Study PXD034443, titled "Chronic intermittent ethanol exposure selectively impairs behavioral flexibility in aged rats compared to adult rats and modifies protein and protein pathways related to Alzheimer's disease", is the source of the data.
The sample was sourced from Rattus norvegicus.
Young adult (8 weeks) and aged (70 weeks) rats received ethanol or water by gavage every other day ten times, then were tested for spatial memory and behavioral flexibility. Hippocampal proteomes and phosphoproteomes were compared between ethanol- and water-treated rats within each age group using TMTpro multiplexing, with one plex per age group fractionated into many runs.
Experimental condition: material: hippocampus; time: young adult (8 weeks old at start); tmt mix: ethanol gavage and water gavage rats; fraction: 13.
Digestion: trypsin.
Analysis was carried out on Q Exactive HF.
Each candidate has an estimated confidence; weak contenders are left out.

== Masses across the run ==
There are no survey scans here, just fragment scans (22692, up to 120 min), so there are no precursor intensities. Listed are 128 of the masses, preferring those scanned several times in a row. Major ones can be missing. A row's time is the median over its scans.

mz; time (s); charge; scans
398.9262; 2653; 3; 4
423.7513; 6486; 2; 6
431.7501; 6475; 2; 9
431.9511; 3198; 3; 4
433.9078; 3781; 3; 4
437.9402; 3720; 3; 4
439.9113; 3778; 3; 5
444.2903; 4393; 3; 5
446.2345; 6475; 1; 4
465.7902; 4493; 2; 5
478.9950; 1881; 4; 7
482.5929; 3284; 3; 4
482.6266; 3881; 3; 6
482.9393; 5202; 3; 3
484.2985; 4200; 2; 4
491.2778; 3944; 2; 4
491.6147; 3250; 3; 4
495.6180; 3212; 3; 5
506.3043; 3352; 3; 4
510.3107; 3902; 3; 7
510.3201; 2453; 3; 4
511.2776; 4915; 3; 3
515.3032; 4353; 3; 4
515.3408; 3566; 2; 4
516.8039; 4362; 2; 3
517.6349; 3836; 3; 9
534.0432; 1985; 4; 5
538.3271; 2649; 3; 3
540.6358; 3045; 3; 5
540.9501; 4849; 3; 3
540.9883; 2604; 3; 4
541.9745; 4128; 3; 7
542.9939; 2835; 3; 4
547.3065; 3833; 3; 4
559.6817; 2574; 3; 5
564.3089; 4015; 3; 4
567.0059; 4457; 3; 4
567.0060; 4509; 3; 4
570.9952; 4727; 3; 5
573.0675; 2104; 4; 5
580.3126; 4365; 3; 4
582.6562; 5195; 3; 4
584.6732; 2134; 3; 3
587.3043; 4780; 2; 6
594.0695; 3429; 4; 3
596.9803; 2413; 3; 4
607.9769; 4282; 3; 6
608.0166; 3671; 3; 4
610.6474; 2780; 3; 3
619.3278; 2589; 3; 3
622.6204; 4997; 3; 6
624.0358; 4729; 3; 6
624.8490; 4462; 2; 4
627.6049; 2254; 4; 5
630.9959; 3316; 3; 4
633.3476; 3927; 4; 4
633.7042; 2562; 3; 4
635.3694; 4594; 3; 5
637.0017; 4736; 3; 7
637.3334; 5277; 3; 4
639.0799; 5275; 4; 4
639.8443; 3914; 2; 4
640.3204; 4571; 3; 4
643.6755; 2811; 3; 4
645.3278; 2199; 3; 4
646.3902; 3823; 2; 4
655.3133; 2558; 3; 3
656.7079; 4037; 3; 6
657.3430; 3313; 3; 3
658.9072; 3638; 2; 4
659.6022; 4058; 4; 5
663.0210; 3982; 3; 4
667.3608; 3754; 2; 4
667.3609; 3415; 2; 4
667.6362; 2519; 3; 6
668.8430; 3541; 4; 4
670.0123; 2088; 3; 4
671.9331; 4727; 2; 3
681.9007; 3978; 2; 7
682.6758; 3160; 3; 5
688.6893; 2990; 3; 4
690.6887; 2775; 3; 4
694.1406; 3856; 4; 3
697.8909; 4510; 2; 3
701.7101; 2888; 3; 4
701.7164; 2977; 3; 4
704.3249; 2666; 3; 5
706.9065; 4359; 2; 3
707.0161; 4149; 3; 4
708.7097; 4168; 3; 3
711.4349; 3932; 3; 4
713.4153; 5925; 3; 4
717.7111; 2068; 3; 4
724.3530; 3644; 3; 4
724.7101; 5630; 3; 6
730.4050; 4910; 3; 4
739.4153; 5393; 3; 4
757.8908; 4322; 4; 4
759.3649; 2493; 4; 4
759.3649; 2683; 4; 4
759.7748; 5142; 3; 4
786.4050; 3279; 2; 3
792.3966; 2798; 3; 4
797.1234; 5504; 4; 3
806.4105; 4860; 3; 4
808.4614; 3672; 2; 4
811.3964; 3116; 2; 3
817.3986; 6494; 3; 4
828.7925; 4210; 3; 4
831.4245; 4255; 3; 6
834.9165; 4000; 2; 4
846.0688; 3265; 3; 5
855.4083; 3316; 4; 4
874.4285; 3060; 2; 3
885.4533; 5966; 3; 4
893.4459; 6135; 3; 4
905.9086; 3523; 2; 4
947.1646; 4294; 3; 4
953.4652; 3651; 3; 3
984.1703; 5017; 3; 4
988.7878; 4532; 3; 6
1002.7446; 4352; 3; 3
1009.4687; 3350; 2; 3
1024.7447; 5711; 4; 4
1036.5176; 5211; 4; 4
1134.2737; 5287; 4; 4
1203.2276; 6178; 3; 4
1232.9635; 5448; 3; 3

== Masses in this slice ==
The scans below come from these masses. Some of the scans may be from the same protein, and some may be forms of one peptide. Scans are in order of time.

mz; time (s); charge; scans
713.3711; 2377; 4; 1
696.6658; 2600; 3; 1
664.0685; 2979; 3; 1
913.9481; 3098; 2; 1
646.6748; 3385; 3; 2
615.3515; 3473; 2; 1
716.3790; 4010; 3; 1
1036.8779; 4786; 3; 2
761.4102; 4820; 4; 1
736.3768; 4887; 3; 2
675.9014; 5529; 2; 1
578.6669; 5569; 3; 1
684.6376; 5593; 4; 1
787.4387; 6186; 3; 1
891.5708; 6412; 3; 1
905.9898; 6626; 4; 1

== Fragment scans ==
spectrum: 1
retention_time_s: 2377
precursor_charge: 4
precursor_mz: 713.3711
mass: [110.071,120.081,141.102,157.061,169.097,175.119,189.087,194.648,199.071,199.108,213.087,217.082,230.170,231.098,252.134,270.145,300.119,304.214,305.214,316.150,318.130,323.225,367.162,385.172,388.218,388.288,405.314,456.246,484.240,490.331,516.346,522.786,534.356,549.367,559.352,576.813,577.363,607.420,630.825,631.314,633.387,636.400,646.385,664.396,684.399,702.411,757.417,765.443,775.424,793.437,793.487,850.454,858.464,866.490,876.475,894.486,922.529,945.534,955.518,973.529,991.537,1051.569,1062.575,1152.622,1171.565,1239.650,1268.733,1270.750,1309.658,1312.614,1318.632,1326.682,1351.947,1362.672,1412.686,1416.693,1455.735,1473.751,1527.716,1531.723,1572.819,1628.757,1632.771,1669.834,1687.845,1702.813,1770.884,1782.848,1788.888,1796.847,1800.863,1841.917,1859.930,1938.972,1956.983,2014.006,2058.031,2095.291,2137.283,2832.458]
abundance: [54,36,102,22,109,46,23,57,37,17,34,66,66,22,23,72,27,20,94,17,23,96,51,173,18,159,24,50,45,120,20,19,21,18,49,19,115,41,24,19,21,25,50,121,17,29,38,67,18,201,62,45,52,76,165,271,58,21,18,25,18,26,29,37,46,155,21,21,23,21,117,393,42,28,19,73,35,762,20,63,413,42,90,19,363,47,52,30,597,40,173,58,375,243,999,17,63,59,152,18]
Call: (+304.21)-KGSSETPATDVFSSTEEGEK(+304.21)R (moderate, 80%) / K(+304.21)GSSETPATDVFSSTEEGEK(+304.21)R (very low, 20%)
The doubt is over which residue is modified.
Source protein: 26S proteasome non-ATPase regulatory subunit 12 (Psmd12, Q5XIC6)
Matched peaks, assuming the first: 120.081 = Imm-F, 141.102 = PA-CO internal, 169.097 = PA internal, 175.119 = y1, 189.087 = ST internal, 199.071 = SE-H2O internal, 199.108 = TP internal, 213.087 = ET-H2O internal, 217.082 = SE internal, 231.098 = ET internal, 252.134 = TPA-H2O internal, 270.145 = TPA internal, 300.119 = SET-H2O internal, 304.214 = y2^2+, 305.214 = cleaved tag, 316.150 = TDV internal, 318.130 = SET internal, 385.172 = PATD internal, 388.218 = b5-H2O^2+, 405.314 = a1, 484.240 = PATDV internal, 490.331 = b2, 522.786 = b8-H2O^2+, 549.367 = a3, 559.352 = b3-H2O, 576.813 = y7^2+, 577.363 = b3, 607.420 = y2, 630.825 = b10-H2O^2+, 631.314 = b10-NH3^2+, 636.400 = a4, 646.385 = b4-H2O, 664.396 = b4, 765.443 = a5, 775.424 = b5-H2O, 793.437 = b5, 793.487 = y4, 866.490 = a6, 876.475 = b6-H2O, 894.486 = b6, 922.529 = y5, 973.529 = b7-H2O, 991.537 = b7, 1051.569 = y6, 1062.575 = b8, 1152.622 = y7, 1239.650 = y8, 1309.658 = y9-NH3, 1326.682 = y9, 1455.735 = y10-H2O, 1473.751 = y10, 1572.819 = y11, 1669.834 = y12-H2O, 1687.845 = y12, 1770.884 = y13-H2O, 1788.888 = y13, 1841.917 = y14-H2O, 1859.930 = y14, 1938.972 = y15-H2O, 1956.983 = y15, 2058.031 = y16

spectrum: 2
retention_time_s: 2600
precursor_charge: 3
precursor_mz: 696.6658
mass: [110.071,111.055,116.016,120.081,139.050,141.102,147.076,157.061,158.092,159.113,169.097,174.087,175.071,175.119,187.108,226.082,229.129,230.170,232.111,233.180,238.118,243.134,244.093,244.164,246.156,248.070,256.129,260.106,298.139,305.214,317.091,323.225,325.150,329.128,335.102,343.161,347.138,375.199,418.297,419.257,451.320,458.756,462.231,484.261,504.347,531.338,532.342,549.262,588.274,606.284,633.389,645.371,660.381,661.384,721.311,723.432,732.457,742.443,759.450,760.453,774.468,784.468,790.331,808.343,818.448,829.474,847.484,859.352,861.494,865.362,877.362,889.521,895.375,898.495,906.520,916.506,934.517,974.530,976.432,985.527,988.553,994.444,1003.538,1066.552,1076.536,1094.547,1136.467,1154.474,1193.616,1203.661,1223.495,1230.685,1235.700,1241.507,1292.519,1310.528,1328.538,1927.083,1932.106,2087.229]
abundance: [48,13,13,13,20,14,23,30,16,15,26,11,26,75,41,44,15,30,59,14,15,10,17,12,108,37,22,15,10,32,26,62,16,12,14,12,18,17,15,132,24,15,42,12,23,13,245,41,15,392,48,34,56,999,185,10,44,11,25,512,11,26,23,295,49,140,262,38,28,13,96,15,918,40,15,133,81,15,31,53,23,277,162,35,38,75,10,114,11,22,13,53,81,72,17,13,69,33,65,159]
Call: (+304.21)-NLEVSSC(+57.02)VSSDGSSEAR (very high, 99%)
Source protein: Tankyrase 1 binding protein 1 (Tnks1bp1, D3ZF26)
Matched peaks: 147.076 = SS-CO internal, 157.061 = SS-H2O internal, 158.092 = y1-NH3, 159.113 = VS-CO internal, 169.097 = VS-H2O internal, 175.071 = SS internal, 175.119 = y1, 187.108 = VS internal, 229.129 = y2-NH3, 232.111 = C(+57.02)V-CO internal, 243.134 = LE internal, 246.156 = y2, 248.070 = SC(+57.02) internal, 260.106 = C(+57.02)V internal, 305.214 = cleaved tag, 317.091 = SSC(+57.02)-H2O internal, 329.128 = SC(+57.02)V-H2O internal, 335.102 = SSC(+57.02) internal, 347.138 = SC(+57.02)V internal, 375.199 = y3, 419.257 = b1, 462.231 = y4, 504.347 = a2, 532.342 = b2, 549.262 = y5, 588.274 = y6-H2O, 606.284 = y6, 633.389 = a3, 661.384 = b3, 721.311 = y7, 732.457 = a4, 742.443 = b4-H2O, 760.453 = b4, 790.331 = y8-H2O, 808.343 = y8, 829.474 = b5-H2O, 847.484 = b5, 877.362 = y9-H2O, 895.375 = y9, 906.520 = a6, 916.506 = b6-H2O, 934.517 = b6, 976.432 = y10-H2O, 994.444 = y10, 1066.552 = a7, 1076.536 = b7-H2O, 1094.547 = b7, 1136.467 = y11-H2O, 1154.474 = y11, 1193.616 = b8, 1223.495 = y12-H2O, 1241.507 = y12, 1310.528 = y13-H2O, 1328.538 = y13

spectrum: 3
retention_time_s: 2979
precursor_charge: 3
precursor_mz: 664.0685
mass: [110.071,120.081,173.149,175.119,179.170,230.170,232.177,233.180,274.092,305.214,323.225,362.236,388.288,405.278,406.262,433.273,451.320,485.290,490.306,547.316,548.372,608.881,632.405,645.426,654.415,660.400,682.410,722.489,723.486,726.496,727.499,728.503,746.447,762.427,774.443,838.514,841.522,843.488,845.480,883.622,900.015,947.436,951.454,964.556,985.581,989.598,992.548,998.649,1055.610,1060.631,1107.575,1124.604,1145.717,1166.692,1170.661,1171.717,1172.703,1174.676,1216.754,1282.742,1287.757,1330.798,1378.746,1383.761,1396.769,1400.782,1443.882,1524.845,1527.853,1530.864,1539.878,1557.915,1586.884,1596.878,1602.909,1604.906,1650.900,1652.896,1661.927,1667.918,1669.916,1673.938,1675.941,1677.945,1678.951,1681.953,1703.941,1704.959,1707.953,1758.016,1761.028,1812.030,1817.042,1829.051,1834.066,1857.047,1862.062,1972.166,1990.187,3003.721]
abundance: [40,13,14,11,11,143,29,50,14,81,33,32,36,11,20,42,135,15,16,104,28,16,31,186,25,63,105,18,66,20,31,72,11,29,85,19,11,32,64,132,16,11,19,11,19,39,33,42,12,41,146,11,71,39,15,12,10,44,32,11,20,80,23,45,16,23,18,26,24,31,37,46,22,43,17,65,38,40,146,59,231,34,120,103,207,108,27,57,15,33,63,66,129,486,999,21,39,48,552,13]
Call: (+304.21)-GANINAFDK(+304.21)K(+304.21) (very high, 99%)
Source protein: Ankyrin repeat domain 28 (Ankrd28, A0A8I6APS9)
Matched peaks: 120.081 = Imm-F, 305.214 = cleaved tag, 362.236 = b1, 405.278 = a2, 433.273 = b2, 451.320 = y1, 547.316 = b3, 608.881 = y5^2+, 632.405 = a4, 660.400 = b4, 746.447 = a5, 774.443 = b5, 845.480 = b6, 883.622 = y2, 964.556 = a7, 992.548 = b7, 998.649 = y3, 1107.575 = b8, 1145.717 = y4, 1216.754 = y5, 1330.798 = y6, 1443.882 = y7, 1539.878 = b9, 1557.915 = y8, 1990.187 = precursor

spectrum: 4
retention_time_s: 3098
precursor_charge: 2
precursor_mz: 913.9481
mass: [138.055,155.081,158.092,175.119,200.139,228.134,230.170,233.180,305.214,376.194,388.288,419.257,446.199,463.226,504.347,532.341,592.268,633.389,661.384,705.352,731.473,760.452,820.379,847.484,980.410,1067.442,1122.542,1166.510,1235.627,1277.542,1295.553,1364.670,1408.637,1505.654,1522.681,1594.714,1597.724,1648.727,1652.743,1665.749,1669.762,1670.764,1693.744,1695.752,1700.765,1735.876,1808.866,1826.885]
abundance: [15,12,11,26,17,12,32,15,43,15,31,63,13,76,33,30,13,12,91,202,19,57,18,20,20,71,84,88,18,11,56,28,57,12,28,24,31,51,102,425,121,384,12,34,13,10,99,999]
Call: (+304.21)-NLEVSC(+57.02)DLESGGSR (very high, 99%)
Source protein: Tankyrase 1 binding protein 1 (Tnks1bp1, D3ZF26)
Matched peaks: 158.092 = y1-NH3, 175.119 = y1, 305.214 = cleaved tag, 376.194 = y4, 419.257 = b1, 446.199 = y5-NH3, 463.226 = y5, 504.347 = a2, 532.341 = b2, 592.268 = y6, 633.389 = a3, 661.384 = b3, 705.352 = y7, 760.452 = b4, 820.379 = y8, 847.484 = b5, 980.410 = y9, 1067.442 = y10, 1122.542 = b7, 1166.510 = y11, 1235.627 = b8, 1277.542 = y12-H2O, 1295.553 = y12, 1364.670 = b9, 1408.637 = y13, 1826.885 = precursor

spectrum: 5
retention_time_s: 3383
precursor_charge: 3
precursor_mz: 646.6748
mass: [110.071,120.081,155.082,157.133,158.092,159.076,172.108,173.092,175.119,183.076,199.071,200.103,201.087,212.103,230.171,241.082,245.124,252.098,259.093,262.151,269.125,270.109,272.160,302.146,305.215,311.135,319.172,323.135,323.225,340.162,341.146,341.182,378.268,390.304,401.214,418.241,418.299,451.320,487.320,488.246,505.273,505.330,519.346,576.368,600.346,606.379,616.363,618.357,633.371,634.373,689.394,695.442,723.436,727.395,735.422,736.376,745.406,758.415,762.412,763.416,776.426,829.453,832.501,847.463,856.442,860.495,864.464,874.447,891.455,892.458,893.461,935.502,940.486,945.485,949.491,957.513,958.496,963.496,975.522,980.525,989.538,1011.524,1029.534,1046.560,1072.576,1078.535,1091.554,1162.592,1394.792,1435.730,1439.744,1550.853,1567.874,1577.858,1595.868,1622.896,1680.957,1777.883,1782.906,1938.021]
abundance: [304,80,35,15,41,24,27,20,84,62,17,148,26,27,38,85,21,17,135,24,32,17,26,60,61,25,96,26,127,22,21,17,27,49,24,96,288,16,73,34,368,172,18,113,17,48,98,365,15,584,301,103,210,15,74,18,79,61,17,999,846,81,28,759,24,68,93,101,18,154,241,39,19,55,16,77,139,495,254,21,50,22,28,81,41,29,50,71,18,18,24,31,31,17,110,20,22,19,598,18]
Call: (+304.21)-LSEEEAQASAISVGSR (very high, 99%)
Source protein: Tubulin-folding cofactor B (Tbcb, Q1RP74)
Matched peaks: 158.092 = y1-NH3, 159.076 = AS internal, 172.108 = AQ-CO internal, 173.092 = EA-CO internal, 175.119 = y1, 183.076 = EA-H2O internal, 200.103 = AQ internal, 201.087 = EA internal, 241.082 = EE-H2O internal, 245.124 = y2-NH3, 259.093 = EE internal, 262.151 = y2, 272.160 = SAI internal, 302.146 = y3-NH3, 305.215 = cleaved tag, 319.172 = y3, 390.304 = a1, 401.214 = y4-NH3, 418.241 = y4, 418.299 = b1, 487.320 = b2-H2O, 488.246 = y5-NH3, 505.273 = y5, 505.330 = b2, 600.346 = y6-H2O, 606.379 = a3, 616.363 = b3-H2O, 618.357 = y6, 634.373 = b3, 689.394 = y7, 735.422 = a4, 745.406 = b4-H2O, 758.415 = y8-H2O, 763.416 = b4, 776.426 = y8, 829.453 = y9-H2O, 847.463 = y9, 864.464 = a5, 874.447 = b5-H2O, 892.458 = b5, 935.502 = a6, 945.485 = b6-H2O, 957.513 = y10-H2O, 958.496 = y10-NH3, 963.496 = b6, 975.522 = y10, 1029.534 = y11-NH3, 1046.560 = y11, 1091.554 = b7, 1162.592 = b8, 1938.021 = precursor

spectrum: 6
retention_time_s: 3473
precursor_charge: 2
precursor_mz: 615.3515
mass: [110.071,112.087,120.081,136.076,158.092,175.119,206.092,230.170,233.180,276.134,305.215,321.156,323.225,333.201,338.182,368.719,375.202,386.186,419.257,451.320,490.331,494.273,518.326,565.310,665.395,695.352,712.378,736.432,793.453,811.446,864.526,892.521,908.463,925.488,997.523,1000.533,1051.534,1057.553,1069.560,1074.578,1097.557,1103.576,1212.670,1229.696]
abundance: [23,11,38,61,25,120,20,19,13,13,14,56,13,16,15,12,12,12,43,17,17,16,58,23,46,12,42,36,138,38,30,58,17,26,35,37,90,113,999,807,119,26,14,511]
Call: (+304.21)-NVFAGVYR (very high, 99%)
Source protein: Plasma membrane calcium-transporting ATPase 4 (Atp2b4, Q64542)
Matched peaks: 112.087 = Imm-R-NH3, 120.081 = Imm-F, 136.076 = Imm-Y, 158.092 = y1-NH3, 175.119 = y1, 276.134 = FAG internal, 305.215 = cleaved tag, 321.156 = y2-NH3, 338.182 = y2, 375.202 = VFAG internal, 419.257 = b1, 490.331 = a2, 494.273 = y4, 518.326 = b2, 565.310 = y5, 665.395 = b3, 695.352 = y6-NH3, 712.378 = y6, 736.432 = b4, 793.453 = b5, 811.446 = y7, 864.526 = a6, 892.521 = b6, 1229.696 = precursor

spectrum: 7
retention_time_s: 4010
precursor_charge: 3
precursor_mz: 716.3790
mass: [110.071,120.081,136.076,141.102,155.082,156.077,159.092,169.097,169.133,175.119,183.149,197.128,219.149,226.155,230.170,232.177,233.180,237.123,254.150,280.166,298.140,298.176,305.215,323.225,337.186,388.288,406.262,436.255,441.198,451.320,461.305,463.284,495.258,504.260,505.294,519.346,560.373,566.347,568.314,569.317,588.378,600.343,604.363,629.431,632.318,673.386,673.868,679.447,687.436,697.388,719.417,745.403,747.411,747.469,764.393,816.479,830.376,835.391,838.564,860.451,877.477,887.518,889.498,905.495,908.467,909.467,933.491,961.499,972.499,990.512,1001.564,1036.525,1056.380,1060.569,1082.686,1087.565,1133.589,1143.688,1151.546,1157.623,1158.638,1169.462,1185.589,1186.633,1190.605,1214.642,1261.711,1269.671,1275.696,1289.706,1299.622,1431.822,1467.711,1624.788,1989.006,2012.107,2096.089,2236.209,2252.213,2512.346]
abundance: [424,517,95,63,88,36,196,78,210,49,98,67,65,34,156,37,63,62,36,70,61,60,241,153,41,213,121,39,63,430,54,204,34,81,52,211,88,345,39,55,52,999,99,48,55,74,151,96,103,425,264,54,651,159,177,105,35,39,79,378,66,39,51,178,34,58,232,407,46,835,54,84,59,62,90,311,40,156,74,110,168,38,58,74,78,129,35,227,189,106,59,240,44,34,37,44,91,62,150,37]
Call: (+304.21)-TGHFWGPVTYMDK(+304.21) (very high, 99%)
Source protein: Solute carrier family 25 member 25 (Slc25a25, A0A8I6GFE3)
Matched peaks: 110.071 = Imm-H, 120.081 = Imm-F, 136.076 = Imm-Y, 155.082 = GP internal, 159.092 = Imm-W, 169.133 = PV-CO internal, 197.128 = PV internal, 254.150 = GPV internal, 280.166 = PVT-H2O internal, 298.176 = PVT internal, 305.215 = cleaved tag, 406.262 = b1, 451.320 = y1, 463.284 = b2, 566.347 = y2, 600.343 = b3, 697.388 = y3, 719.417 = a4, 747.411 = b4, 860.451 = y4, 905.495 = a5, 933.491 = b5, 961.499 = y5, 972.499 = b6-H2O, 990.512 = b6, 1060.569 = y6, 1087.565 = b7, 1157.623 = y7, 1158.638 = a8, 1186.633 = b8, 1214.642 = y8, 1269.671 = b9-H2O

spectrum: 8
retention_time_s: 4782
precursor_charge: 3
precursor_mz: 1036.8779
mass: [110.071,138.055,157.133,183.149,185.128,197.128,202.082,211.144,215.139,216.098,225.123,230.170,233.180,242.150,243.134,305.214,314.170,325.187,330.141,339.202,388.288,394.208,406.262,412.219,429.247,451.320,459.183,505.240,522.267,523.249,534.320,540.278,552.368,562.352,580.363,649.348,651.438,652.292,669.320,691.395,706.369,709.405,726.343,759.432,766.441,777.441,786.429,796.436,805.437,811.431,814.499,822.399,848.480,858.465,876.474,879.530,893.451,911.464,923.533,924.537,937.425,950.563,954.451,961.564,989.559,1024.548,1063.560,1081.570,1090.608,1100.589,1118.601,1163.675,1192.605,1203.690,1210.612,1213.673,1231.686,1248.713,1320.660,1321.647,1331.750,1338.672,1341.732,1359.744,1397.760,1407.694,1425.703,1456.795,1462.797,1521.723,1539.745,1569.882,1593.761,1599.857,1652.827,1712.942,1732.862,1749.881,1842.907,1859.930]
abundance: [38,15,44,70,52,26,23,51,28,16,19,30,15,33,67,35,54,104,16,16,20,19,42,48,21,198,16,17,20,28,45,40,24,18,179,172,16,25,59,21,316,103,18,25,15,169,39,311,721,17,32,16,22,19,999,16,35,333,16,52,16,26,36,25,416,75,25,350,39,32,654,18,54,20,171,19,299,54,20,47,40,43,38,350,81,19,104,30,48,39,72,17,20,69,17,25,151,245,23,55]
Call: (+304.21)-TQDGVALEIQPLNSQEGLDSEEK(+304.21) (very high, 99%)
Source protein: Plasma membrane calcium-transporting ATPase 4 (Atp2b4, Q64542)
Matched peaks: 157.133 = AL-CO internal, 183.149 = PL-CO internal, 185.128 = AL internal, 202.082 = NS internal, 211.144 = PL internal, 215.139 = LE-CO internal, 216.098 = SQ internal, 225.123 = LE-H2O internal, 242.150 = IQ internal, 243.134 = LE internal, 305.214 = cleaved tag, 314.170 = ALE internal, 325.187 = PLN internal, 330.141 = NSQ internal, 339.202 = IQP internal, 406.262 = b1, 412.219 = PLNS internal, 451.320 = y1, 459.183 = NSQE internal, 534.320 = b2, 540.278 = PLNSQ internal, 562.352 = y2-H2O, 580.363 = y2, 649.348 = b3, 669.320 = PLNSQE internal, 691.395 = y3-H2O, 706.369 = b4, 709.405 = y3, 777.441 = a5, 796.436 = y4, 805.437 = b5, 848.480 = a6, 858.465 = b6-H2O, 876.474 = b6, 893.451 = y5-H2O, 911.464 = y5, 961.564 = a7, 989.559 = b7, 1024.548 = y6, 1063.560 = y7-H2O, 1081.570 = y7, 1090.608 = a8, 1100.589 = b8-H2O, 1118.601 = b8, 1192.605 = y8-H2O, 1203.690 = a9, 1210.612 = y8, 1213.673 = b9-H2O, 1231.686 = b9, 1320.660 = y9-H2O, 1321.647 = y9-NH3, 1331.750 = a10, 1338.672 = y9, 1341.732 = b10-H2O, 1359.744 = b10, 1407.694 = y10-H2O, 1425.703 = y10, 1456.795 = b11, 1521.723 = y11-H2O, 1539.745 = y11, 1569.882 = b12, 1652.827 = y12, 1732.862 = y13-NH3, 1749.881 = y13, 1859.930 = y14-H2O

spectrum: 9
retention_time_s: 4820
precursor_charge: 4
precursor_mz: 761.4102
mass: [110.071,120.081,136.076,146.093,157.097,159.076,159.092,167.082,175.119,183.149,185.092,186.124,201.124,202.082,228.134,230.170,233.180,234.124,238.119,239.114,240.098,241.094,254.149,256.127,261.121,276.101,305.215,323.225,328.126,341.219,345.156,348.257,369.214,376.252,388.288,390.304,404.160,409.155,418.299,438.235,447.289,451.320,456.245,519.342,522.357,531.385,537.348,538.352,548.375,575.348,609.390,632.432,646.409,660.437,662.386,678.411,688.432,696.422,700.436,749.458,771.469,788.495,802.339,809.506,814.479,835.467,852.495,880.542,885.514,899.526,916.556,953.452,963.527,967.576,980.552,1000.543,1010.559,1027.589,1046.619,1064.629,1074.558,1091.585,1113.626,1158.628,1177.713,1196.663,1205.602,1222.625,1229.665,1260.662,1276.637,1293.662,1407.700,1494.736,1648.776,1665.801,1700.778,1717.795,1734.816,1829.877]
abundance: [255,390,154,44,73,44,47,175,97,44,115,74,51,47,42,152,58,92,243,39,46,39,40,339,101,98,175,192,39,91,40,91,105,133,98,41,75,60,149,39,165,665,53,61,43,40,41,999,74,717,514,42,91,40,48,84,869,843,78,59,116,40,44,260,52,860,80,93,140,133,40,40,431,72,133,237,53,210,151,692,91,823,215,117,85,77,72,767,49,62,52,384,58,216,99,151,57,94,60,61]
Call: (+304.21)-AAQLM(+15.99)QQMANSNGSILPSALSASK(+304.21) (very high, 99%)
Source protein: BAR/IMD domain-containing adapter protein 2 (Baiap2, Q6GMN2)
Matched peaks: 157.097 = PS-CO internal, 159.076 = SA internal, 167.082 = PS-H2O internal, 185.092 = PS internal, 201.124 = SI internal, 202.082 = NS internal, 276.101 = M(+15.99)Q internal, 305.215 = cleaved tag, 348.257 = a1, 369.214 = LPSA internal, 376.252 = b1, 404.160 = M(+15.99)QQ internal, 447.289 = b2, 451.320 = y1, 456.245 = PSALS internal, 538.352 = y2, 575.348 = b3, 609.390 = y3, 660.437 = a4, 678.411 = y4-H2O, 688.432 = b4, 696.422 = y4, 771.469 = b5-CH4SO, 809.506 = y5, 835.467 = b5, 880.542 = y6, 899.526 = b6-CH4SO, 963.527 = b6, 967.576 = y7, 1027.589 = b7-CH4SO, 1046.619 = y8-H2O, 1064.629 = y8, 1074.558 = b7-NH3, 1091.585 = b7, 1158.628 = b8-CH4SO, 1177.713 = y9, 1205.602 = b8-NH3, 1222.625 = b8, 1229.665 = b9-CH4SO, 1276.637 = b9-NH3, 1293.662 = b9, 1407.700 = b10, 1494.736 = b11, 1648.776 = b13-NH3, 1665.801 = b13, 1734.816 = b14-H2O

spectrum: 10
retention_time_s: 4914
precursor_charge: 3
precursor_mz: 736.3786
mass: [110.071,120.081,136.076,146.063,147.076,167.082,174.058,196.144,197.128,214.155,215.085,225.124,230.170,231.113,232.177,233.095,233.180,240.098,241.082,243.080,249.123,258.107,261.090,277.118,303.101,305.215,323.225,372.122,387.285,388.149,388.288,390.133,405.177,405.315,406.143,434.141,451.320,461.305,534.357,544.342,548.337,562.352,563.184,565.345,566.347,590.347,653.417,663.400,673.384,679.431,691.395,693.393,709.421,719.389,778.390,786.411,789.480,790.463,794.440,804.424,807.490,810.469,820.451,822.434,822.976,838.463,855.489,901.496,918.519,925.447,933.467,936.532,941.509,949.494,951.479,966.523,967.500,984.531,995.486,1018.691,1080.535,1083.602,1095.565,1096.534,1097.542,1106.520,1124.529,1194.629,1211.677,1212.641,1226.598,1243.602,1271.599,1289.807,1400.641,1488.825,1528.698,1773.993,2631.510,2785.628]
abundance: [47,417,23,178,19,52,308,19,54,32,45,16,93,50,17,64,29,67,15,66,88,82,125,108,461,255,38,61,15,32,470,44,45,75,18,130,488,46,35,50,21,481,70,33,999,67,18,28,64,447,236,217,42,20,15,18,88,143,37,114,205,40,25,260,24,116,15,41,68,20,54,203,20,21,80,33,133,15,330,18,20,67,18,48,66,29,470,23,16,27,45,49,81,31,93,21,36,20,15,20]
Call: (+42.01)-MEMEK(+304.21)EFEQIDK(+304.21) (very high, 99%)
Source protein: Tyrosine-protein phosphatase non-receptor type 1 (Ptpn1, P20417)
Matched peaks: 120.081 = Imm-F, 146.063 = a1, 174.058 = b1, 233.095 = EM-CO internal, 240.098 = EQ-H2O internal, 243.080 = EM-H2O internal, 249.123 = EF-CO internal, 258.107 = EQ internal, 261.090 = EM internal, 277.118 = EF internal, 303.101 = b2, 305.215 = cleaved tag, 372.122 = EME-H2O internal, 390.133 = EME internal, 405.177 = FEQ internal, 406.143 = a3, 434.141 = b3, 451.320 = y1, 534.357 = EK(+304.21)-CO internal, 544.342 = EK(+304.21)-H2O internal, 548.337 = y2-H2O, 562.352 = EK(+304.21) internal, 563.184 = b4, 566.347 = y2, 673.384 = EK(+304.21)E-H2O internal, 679.431 = y3, 691.395 = EK(+304.21)E internal, 693.393 = MEK(+304.21) internal, 709.421 = K(+304.21)EF internal, 789.480 = y4-H2O, 790.463 = y4-NH3, 807.490 = y4, 822.434 = EMEK(+304.21) internal, 822.976 = y8^2+, 838.463 = EK(+304.21)EF internal, 918.519 = y5-H2O, 936.532 = y5, 995.486 = b5, 1083.602 = y6, 1096.534 = a6, 1106.520 = b6-H2O, 1124.529 = b6, 1194.629 = y7-H2O, 1212.641 = y7, 1243.602 = a7, 1271.599 = b7, 1400.641 = b8, 1528.698 = b9, 1773.993 = y9

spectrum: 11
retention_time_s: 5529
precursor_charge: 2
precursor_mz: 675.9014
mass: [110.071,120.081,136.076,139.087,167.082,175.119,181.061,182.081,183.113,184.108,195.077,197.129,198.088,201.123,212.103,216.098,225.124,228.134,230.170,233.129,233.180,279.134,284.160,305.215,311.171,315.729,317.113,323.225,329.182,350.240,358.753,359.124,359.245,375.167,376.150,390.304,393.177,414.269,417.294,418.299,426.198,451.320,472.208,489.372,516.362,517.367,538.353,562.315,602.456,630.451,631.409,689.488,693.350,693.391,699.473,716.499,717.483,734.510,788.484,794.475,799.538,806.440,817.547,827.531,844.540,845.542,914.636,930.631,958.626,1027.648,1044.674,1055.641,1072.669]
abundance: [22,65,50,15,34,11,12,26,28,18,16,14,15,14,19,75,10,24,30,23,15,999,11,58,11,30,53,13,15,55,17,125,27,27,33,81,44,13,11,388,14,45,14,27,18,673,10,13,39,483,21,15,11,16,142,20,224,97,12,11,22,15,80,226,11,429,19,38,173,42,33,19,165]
Call: (+304.21)-IVISQLNPY (very high, 99%)
Source protein: Adhesion G protein-coupled receptor L3 (Adgrl3, Q9Z173) (or a close relative)
Matched peaks: 136.076 = Imm-Y, 182.081 = y1, 183.113 = IS-H2O internal, 184.108 = NP-CO internal, 198.088 = SQ-H2O internal, 201.123 = IS internal, 212.103 = NP internal, 216.098 = SQ internal, 228.134 = LN internal, 279.134 = y2, 305.215 = cleaved tag, 311.171 = ISQ-H2O internal, 329.182 = ISQ internal, 375.167 = y3-H2O, 376.150 = y3-NH3, 390.304 = a1, 393.177 = y3, 418.299 = b1, 489.372 = a2, 517.367 = b2, 602.456 = a3, 630.451 = b3, 689.488 = a4, 699.473 = b4-H2O, 717.483 = b4, 817.547 = a5, 827.531 = b5-H2O, 845.542 = b5, 930.631 = a6, 958.626 = b6, 1044.674 = a7, 1055.641 = b7-NH3, 1072.669 = b7

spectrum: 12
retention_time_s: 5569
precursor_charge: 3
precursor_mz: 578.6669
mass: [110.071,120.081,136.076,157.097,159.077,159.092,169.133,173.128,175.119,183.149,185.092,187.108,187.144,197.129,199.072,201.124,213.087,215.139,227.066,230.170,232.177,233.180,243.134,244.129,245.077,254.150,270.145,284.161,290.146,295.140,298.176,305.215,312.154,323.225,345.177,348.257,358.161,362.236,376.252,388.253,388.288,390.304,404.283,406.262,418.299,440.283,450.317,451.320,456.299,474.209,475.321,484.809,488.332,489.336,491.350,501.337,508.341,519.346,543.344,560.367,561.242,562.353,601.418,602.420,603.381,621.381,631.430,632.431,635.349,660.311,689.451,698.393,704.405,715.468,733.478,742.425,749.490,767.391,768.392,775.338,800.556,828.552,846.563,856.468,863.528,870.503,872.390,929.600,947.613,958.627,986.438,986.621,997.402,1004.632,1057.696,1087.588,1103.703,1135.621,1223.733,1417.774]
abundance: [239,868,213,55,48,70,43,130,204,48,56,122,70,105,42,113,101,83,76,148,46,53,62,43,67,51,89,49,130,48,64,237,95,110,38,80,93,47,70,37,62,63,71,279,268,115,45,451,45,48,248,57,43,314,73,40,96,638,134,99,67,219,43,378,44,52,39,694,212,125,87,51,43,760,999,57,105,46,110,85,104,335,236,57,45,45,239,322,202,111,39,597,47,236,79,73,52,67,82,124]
Call: none found

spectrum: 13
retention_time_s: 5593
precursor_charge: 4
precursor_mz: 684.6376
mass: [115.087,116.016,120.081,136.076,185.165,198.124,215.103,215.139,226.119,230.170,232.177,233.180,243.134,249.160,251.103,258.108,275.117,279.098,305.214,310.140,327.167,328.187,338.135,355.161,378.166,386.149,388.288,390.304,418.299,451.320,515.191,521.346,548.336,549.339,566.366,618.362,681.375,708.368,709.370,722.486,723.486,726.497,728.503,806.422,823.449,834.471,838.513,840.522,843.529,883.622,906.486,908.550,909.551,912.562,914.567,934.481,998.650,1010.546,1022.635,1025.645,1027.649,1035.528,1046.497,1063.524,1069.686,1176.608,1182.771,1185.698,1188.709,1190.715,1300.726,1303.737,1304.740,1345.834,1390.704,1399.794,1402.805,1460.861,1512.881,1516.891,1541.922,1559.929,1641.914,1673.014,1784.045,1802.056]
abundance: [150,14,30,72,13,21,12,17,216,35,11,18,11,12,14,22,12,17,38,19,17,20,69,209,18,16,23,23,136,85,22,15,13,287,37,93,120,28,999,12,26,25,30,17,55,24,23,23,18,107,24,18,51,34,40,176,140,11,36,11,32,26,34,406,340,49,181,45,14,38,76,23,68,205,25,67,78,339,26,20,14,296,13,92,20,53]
Call: (+304.21)-LMC(+57.02)PQEIVDYIADK(+304.21)K(+304.21) (very high, 99%)
Source protein: Acyl carrier protein (Ndufab1, A6I8V9)
Matched peaks: 136.076 = Imm-Y, 198.124 = PQ-CO internal, 215.103 = VD internal, 215.139 = EI-CO internal, 226.119 = PQ internal, 243.134 = EI internal, 251.103 = DY-CO internal, 258.108 = QE internal, 279.098 = DY internal, 305.214 = cleaved tag, 328.187 = IVD internal, 355.161 = PQE internal, 378.166 = VDY internal, 386.149 = C(+57.02)PQ internal, 390.304 = a1, 418.299 = b1, 451.320 = y1, 515.191 = C(+57.02)PQE internal, 521.346 = a2, 548.336 = DK(+304.21) internal, 549.339 = b2, 681.375 = a3, 709.370 = b3, 806.422 = b4, 883.622 = y2, 906.486 = a5, 934.481 = b5, 998.650 = y3, 1035.528 = a6, 1046.497 = b6-NH3, 1063.524 = b6, 1069.686 = y4, 1176.608 = b7, 1182.771 = y5, 1345.834 = y6, 1390.704 = b9, 1460.861 = y7, 1541.922 = y8-H2O, 1559.929 = y8, 1673.014 = y9, 1784.045 = y10-H2O, 1802.056 = y10

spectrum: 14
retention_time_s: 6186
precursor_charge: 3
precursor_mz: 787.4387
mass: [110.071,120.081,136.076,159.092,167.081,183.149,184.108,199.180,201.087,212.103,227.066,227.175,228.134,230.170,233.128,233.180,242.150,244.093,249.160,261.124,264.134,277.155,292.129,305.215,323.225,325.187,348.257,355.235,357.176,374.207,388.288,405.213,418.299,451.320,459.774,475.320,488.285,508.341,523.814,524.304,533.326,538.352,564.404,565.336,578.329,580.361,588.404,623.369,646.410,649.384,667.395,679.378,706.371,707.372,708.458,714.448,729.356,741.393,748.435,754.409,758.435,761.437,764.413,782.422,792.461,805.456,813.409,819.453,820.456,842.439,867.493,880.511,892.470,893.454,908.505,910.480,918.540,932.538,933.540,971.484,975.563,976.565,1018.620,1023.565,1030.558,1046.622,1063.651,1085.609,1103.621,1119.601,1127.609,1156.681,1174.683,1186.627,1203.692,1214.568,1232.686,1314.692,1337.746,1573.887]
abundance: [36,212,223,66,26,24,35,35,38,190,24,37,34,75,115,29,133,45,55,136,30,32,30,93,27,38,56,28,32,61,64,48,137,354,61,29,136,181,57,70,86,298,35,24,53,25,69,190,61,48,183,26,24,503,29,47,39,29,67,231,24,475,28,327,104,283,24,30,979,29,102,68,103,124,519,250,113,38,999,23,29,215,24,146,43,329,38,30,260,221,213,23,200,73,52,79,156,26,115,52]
Call: (+304.21)-IC(+57.02)EILLQYLQDESK(+304.21) (very high, 99%)
Source protein: Sentrin-specific protease 2 (Senp2, Q9EQE1)
Matched peaks: 136.076 = Imm-Y, 199.180 = IL-CO internal, 227.175 = IL internal, 242.150 = LQ internal, 244.093 = QD internal, 249.160 = YL-CO internal, 264.134 = QY-CO internal, 277.155 = YL internal, 292.129 = QY internal, 305.215 = cleaved tag, 355.235 = LLQ internal, 357.176 = LQD internal, 405.213 = LQY internal, 418.299 = b1, 451.320 = y1, 538.352 = y2, 578.329 = b2, 649.384 = y3-H2O, 667.395 = y3, 679.378 = a3, 707.372 = b3, 764.413 = y4-H2O, 782.422 = y4, 792.461 = a4, 820.456 = b4, 892.470 = y5-H2O, 893.454 = y5-NH3, 910.480 = y5, 933.540 = b5, 1023.565 = y6, 1046.622 = b6, 1156.681 = b7-H2O, 1174.683 = b7, 1186.627 = y7, 1314.692 = y8, 1337.746 = b8

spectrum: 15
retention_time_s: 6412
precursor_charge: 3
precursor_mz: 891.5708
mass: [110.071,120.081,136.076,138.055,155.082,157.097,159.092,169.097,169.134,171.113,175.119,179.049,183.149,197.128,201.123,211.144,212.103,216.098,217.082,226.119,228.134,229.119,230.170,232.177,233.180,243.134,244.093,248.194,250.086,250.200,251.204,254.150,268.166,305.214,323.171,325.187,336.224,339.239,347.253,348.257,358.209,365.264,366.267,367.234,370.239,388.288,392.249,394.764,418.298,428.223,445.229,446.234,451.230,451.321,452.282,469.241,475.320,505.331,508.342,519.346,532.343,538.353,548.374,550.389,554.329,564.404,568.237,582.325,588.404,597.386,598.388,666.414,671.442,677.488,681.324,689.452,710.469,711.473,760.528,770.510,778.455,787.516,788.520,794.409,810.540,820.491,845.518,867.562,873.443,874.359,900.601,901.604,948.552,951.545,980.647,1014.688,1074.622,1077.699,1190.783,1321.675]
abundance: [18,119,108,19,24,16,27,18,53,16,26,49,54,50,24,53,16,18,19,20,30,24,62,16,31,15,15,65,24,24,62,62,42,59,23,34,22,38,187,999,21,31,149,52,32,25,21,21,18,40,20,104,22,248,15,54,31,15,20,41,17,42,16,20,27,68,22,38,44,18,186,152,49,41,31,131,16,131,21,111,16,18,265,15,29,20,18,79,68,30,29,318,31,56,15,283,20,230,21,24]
Call: (+304.21)-GILTVIIPVGSQLPLGVIFK(+304.21) (very high, 99%)
Source protein: Lysosome-associated membrane glycoprotein 2 (Lamp2, P17046)
Matched peaks: 120.081 = Imm-F, 254.150 = PVG internal, 268.166 = PLG internal, 305.214 = cleaved tag, 367.234 = IPVG internal, 451.321 = y1, 469.241 = PVGSQ internal, 475.320 = b2, 582.325 = PVGSQL internal, 588.404 = b3, 598.388 = y2, 671.442 = b4-H2O, 689.452 = b4, 711.473 = y3, 760.528 = a5, 770.510 = b5-H2O, 788.520 = b5, 810.540 = y4, 867.562 = y5, 901.604 = b6, 980.647 = y6, 1014.688 = b7, 1077.699 = y7, 1190.783 = y8

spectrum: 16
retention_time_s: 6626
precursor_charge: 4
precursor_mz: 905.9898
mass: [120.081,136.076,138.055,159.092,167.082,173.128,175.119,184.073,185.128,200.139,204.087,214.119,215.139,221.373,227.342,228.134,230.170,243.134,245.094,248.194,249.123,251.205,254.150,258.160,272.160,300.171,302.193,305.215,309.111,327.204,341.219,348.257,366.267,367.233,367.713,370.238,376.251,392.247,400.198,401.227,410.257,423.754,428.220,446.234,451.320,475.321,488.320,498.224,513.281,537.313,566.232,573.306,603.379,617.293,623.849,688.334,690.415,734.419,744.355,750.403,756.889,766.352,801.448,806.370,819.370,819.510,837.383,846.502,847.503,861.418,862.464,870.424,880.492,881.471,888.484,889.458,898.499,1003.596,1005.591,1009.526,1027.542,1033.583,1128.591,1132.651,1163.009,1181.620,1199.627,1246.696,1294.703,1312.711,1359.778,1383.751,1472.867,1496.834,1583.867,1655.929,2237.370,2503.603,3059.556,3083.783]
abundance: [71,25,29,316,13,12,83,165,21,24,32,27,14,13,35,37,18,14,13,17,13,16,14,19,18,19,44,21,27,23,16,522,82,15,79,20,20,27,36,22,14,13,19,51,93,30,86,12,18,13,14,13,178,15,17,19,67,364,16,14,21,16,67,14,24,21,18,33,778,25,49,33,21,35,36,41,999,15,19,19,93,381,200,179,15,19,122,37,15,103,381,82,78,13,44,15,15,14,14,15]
Call: (+304.21)-AVQMLWVNLIMDTFASLALATEPPTDSLLR (very high, 99%)
Source protein: Plasma membrane calcium-transporting ATPase 4 (Atp2b4, Q64542)
Matched peaks: 120.081 = Imm-F, 159.092 = Imm-W, 175.119 = y1, 185.128 = LA internal, 200.139 = VQ-CO internal, 214.119 = VN internal, 228.134 = VQ internal, 249.123 = TF internal, 254.150 = ASL-H2O internal, 272.160 = ASL internal, 300.171 = LW internal, 305.215 = cleaved tag, 327.204 = VNL internal, 341.219 = NLI internal, 348.257 = a1, 376.251 = b1, 400.198 = WVN internal, 401.227 = y7^2+, 475.321 = b2, 488.320 = y4, 498.224 = PPTDS internal, 513.281 = LWVN internal, 603.379 = b3, 734.419 = b4, 801.448 = y7, 819.510 = a5, 847.503 = b5, 880.492 = y8-H2O, 881.471 = y8-NH3, 898.499 = y8, 1005.591 = a6, 1009.526 = y19^2+, 1027.542 = y9, 1033.583 = b6, 1128.591 = y10, 1132.651 = b7, 1181.620 = y11-H2O, 1199.627 = y11, 1246.696 = b8, 1312.711 = y12, 1359.778 = b9, 1383.751 = y13, 1472.867 = b10, 1496.834 = y14, 1583.867 = y15

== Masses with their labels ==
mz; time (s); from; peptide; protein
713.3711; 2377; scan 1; (+304.21)-KGSSETPATDVFSSTEEGEK(+304.21)R (site uncertain); Psmd12
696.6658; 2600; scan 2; (+304.21)-NLEVSSC(+57.02)VSSDGSSEAR; Tnks1bp1
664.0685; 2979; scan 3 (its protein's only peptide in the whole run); (+304.21)-GANINAFDK(+304.21)K(+304.21); Ankrd28 (rests on one peptide)
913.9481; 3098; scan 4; (+304.21)-NLEVSC(+57.02)DLESGGSR; Tnks1bp1
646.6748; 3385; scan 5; (+304.21)-LSEEEAQASAISVGSR; Tbcb
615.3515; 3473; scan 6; (+304.21)-NVFAGVYR; Atp2b4
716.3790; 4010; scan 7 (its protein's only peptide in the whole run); (+304.21)-TGHFWGPVTYMDK(+304.21); Slc25a25 (rests on one peptide)
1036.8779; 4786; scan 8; (+304.21)-TQDGVALEIQPLNSQEGLDSEEK(+304.21); Atp2b4
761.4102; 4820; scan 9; (+304.21)-AAQLM(+15.99)QQMANSNGSILPSALSASK(+304.21); Baiap2
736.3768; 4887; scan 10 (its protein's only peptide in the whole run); (+42.01)-MEMEK(+304.21)EFEQIDK(+304.21); Ptpn1 (rests on one peptide)
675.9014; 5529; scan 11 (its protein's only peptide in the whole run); (+304.21)-IVISQLNPY; Adgrl3 (or a close relative) (rests on one peptide)
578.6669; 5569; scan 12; unknown; -
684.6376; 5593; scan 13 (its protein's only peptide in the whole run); (+304.21)-LMC(+57.02)PQEIVDYIADK(+304.21)K(+304.21); Ndufab1 (rests on one peptide)
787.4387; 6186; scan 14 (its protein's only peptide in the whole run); (+304.21)-IC(+57.02)EILLQYLQDESK(+304.21); Senp2 (rests on one peptide)
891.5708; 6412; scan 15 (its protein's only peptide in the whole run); (+304.21)-GILTVIIPVGSQLPLGVIFK(+304.21); Lamp2 (rests on one peptide)
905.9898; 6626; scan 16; (+304.21)-AVQMLWVNLIMDTFASLALATEPPTDSLLR; Atp2b4

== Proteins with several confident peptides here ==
- Scans 2 and 4: 2 peptides of Tankyrase 1 binding protein 1 (Tnks1bp1, D3ZF26). These scans cover residues 1156-1172 and 1297-1310 of its 1705 residues.
- Scans 6, 8 and 16: 3 peptides of Plasma membrane calcium-transporting ATPase 4 (Atp2b4, Q64542). These scans cover residues 315-337, 872-901 and 986-993 of its 1203 residues.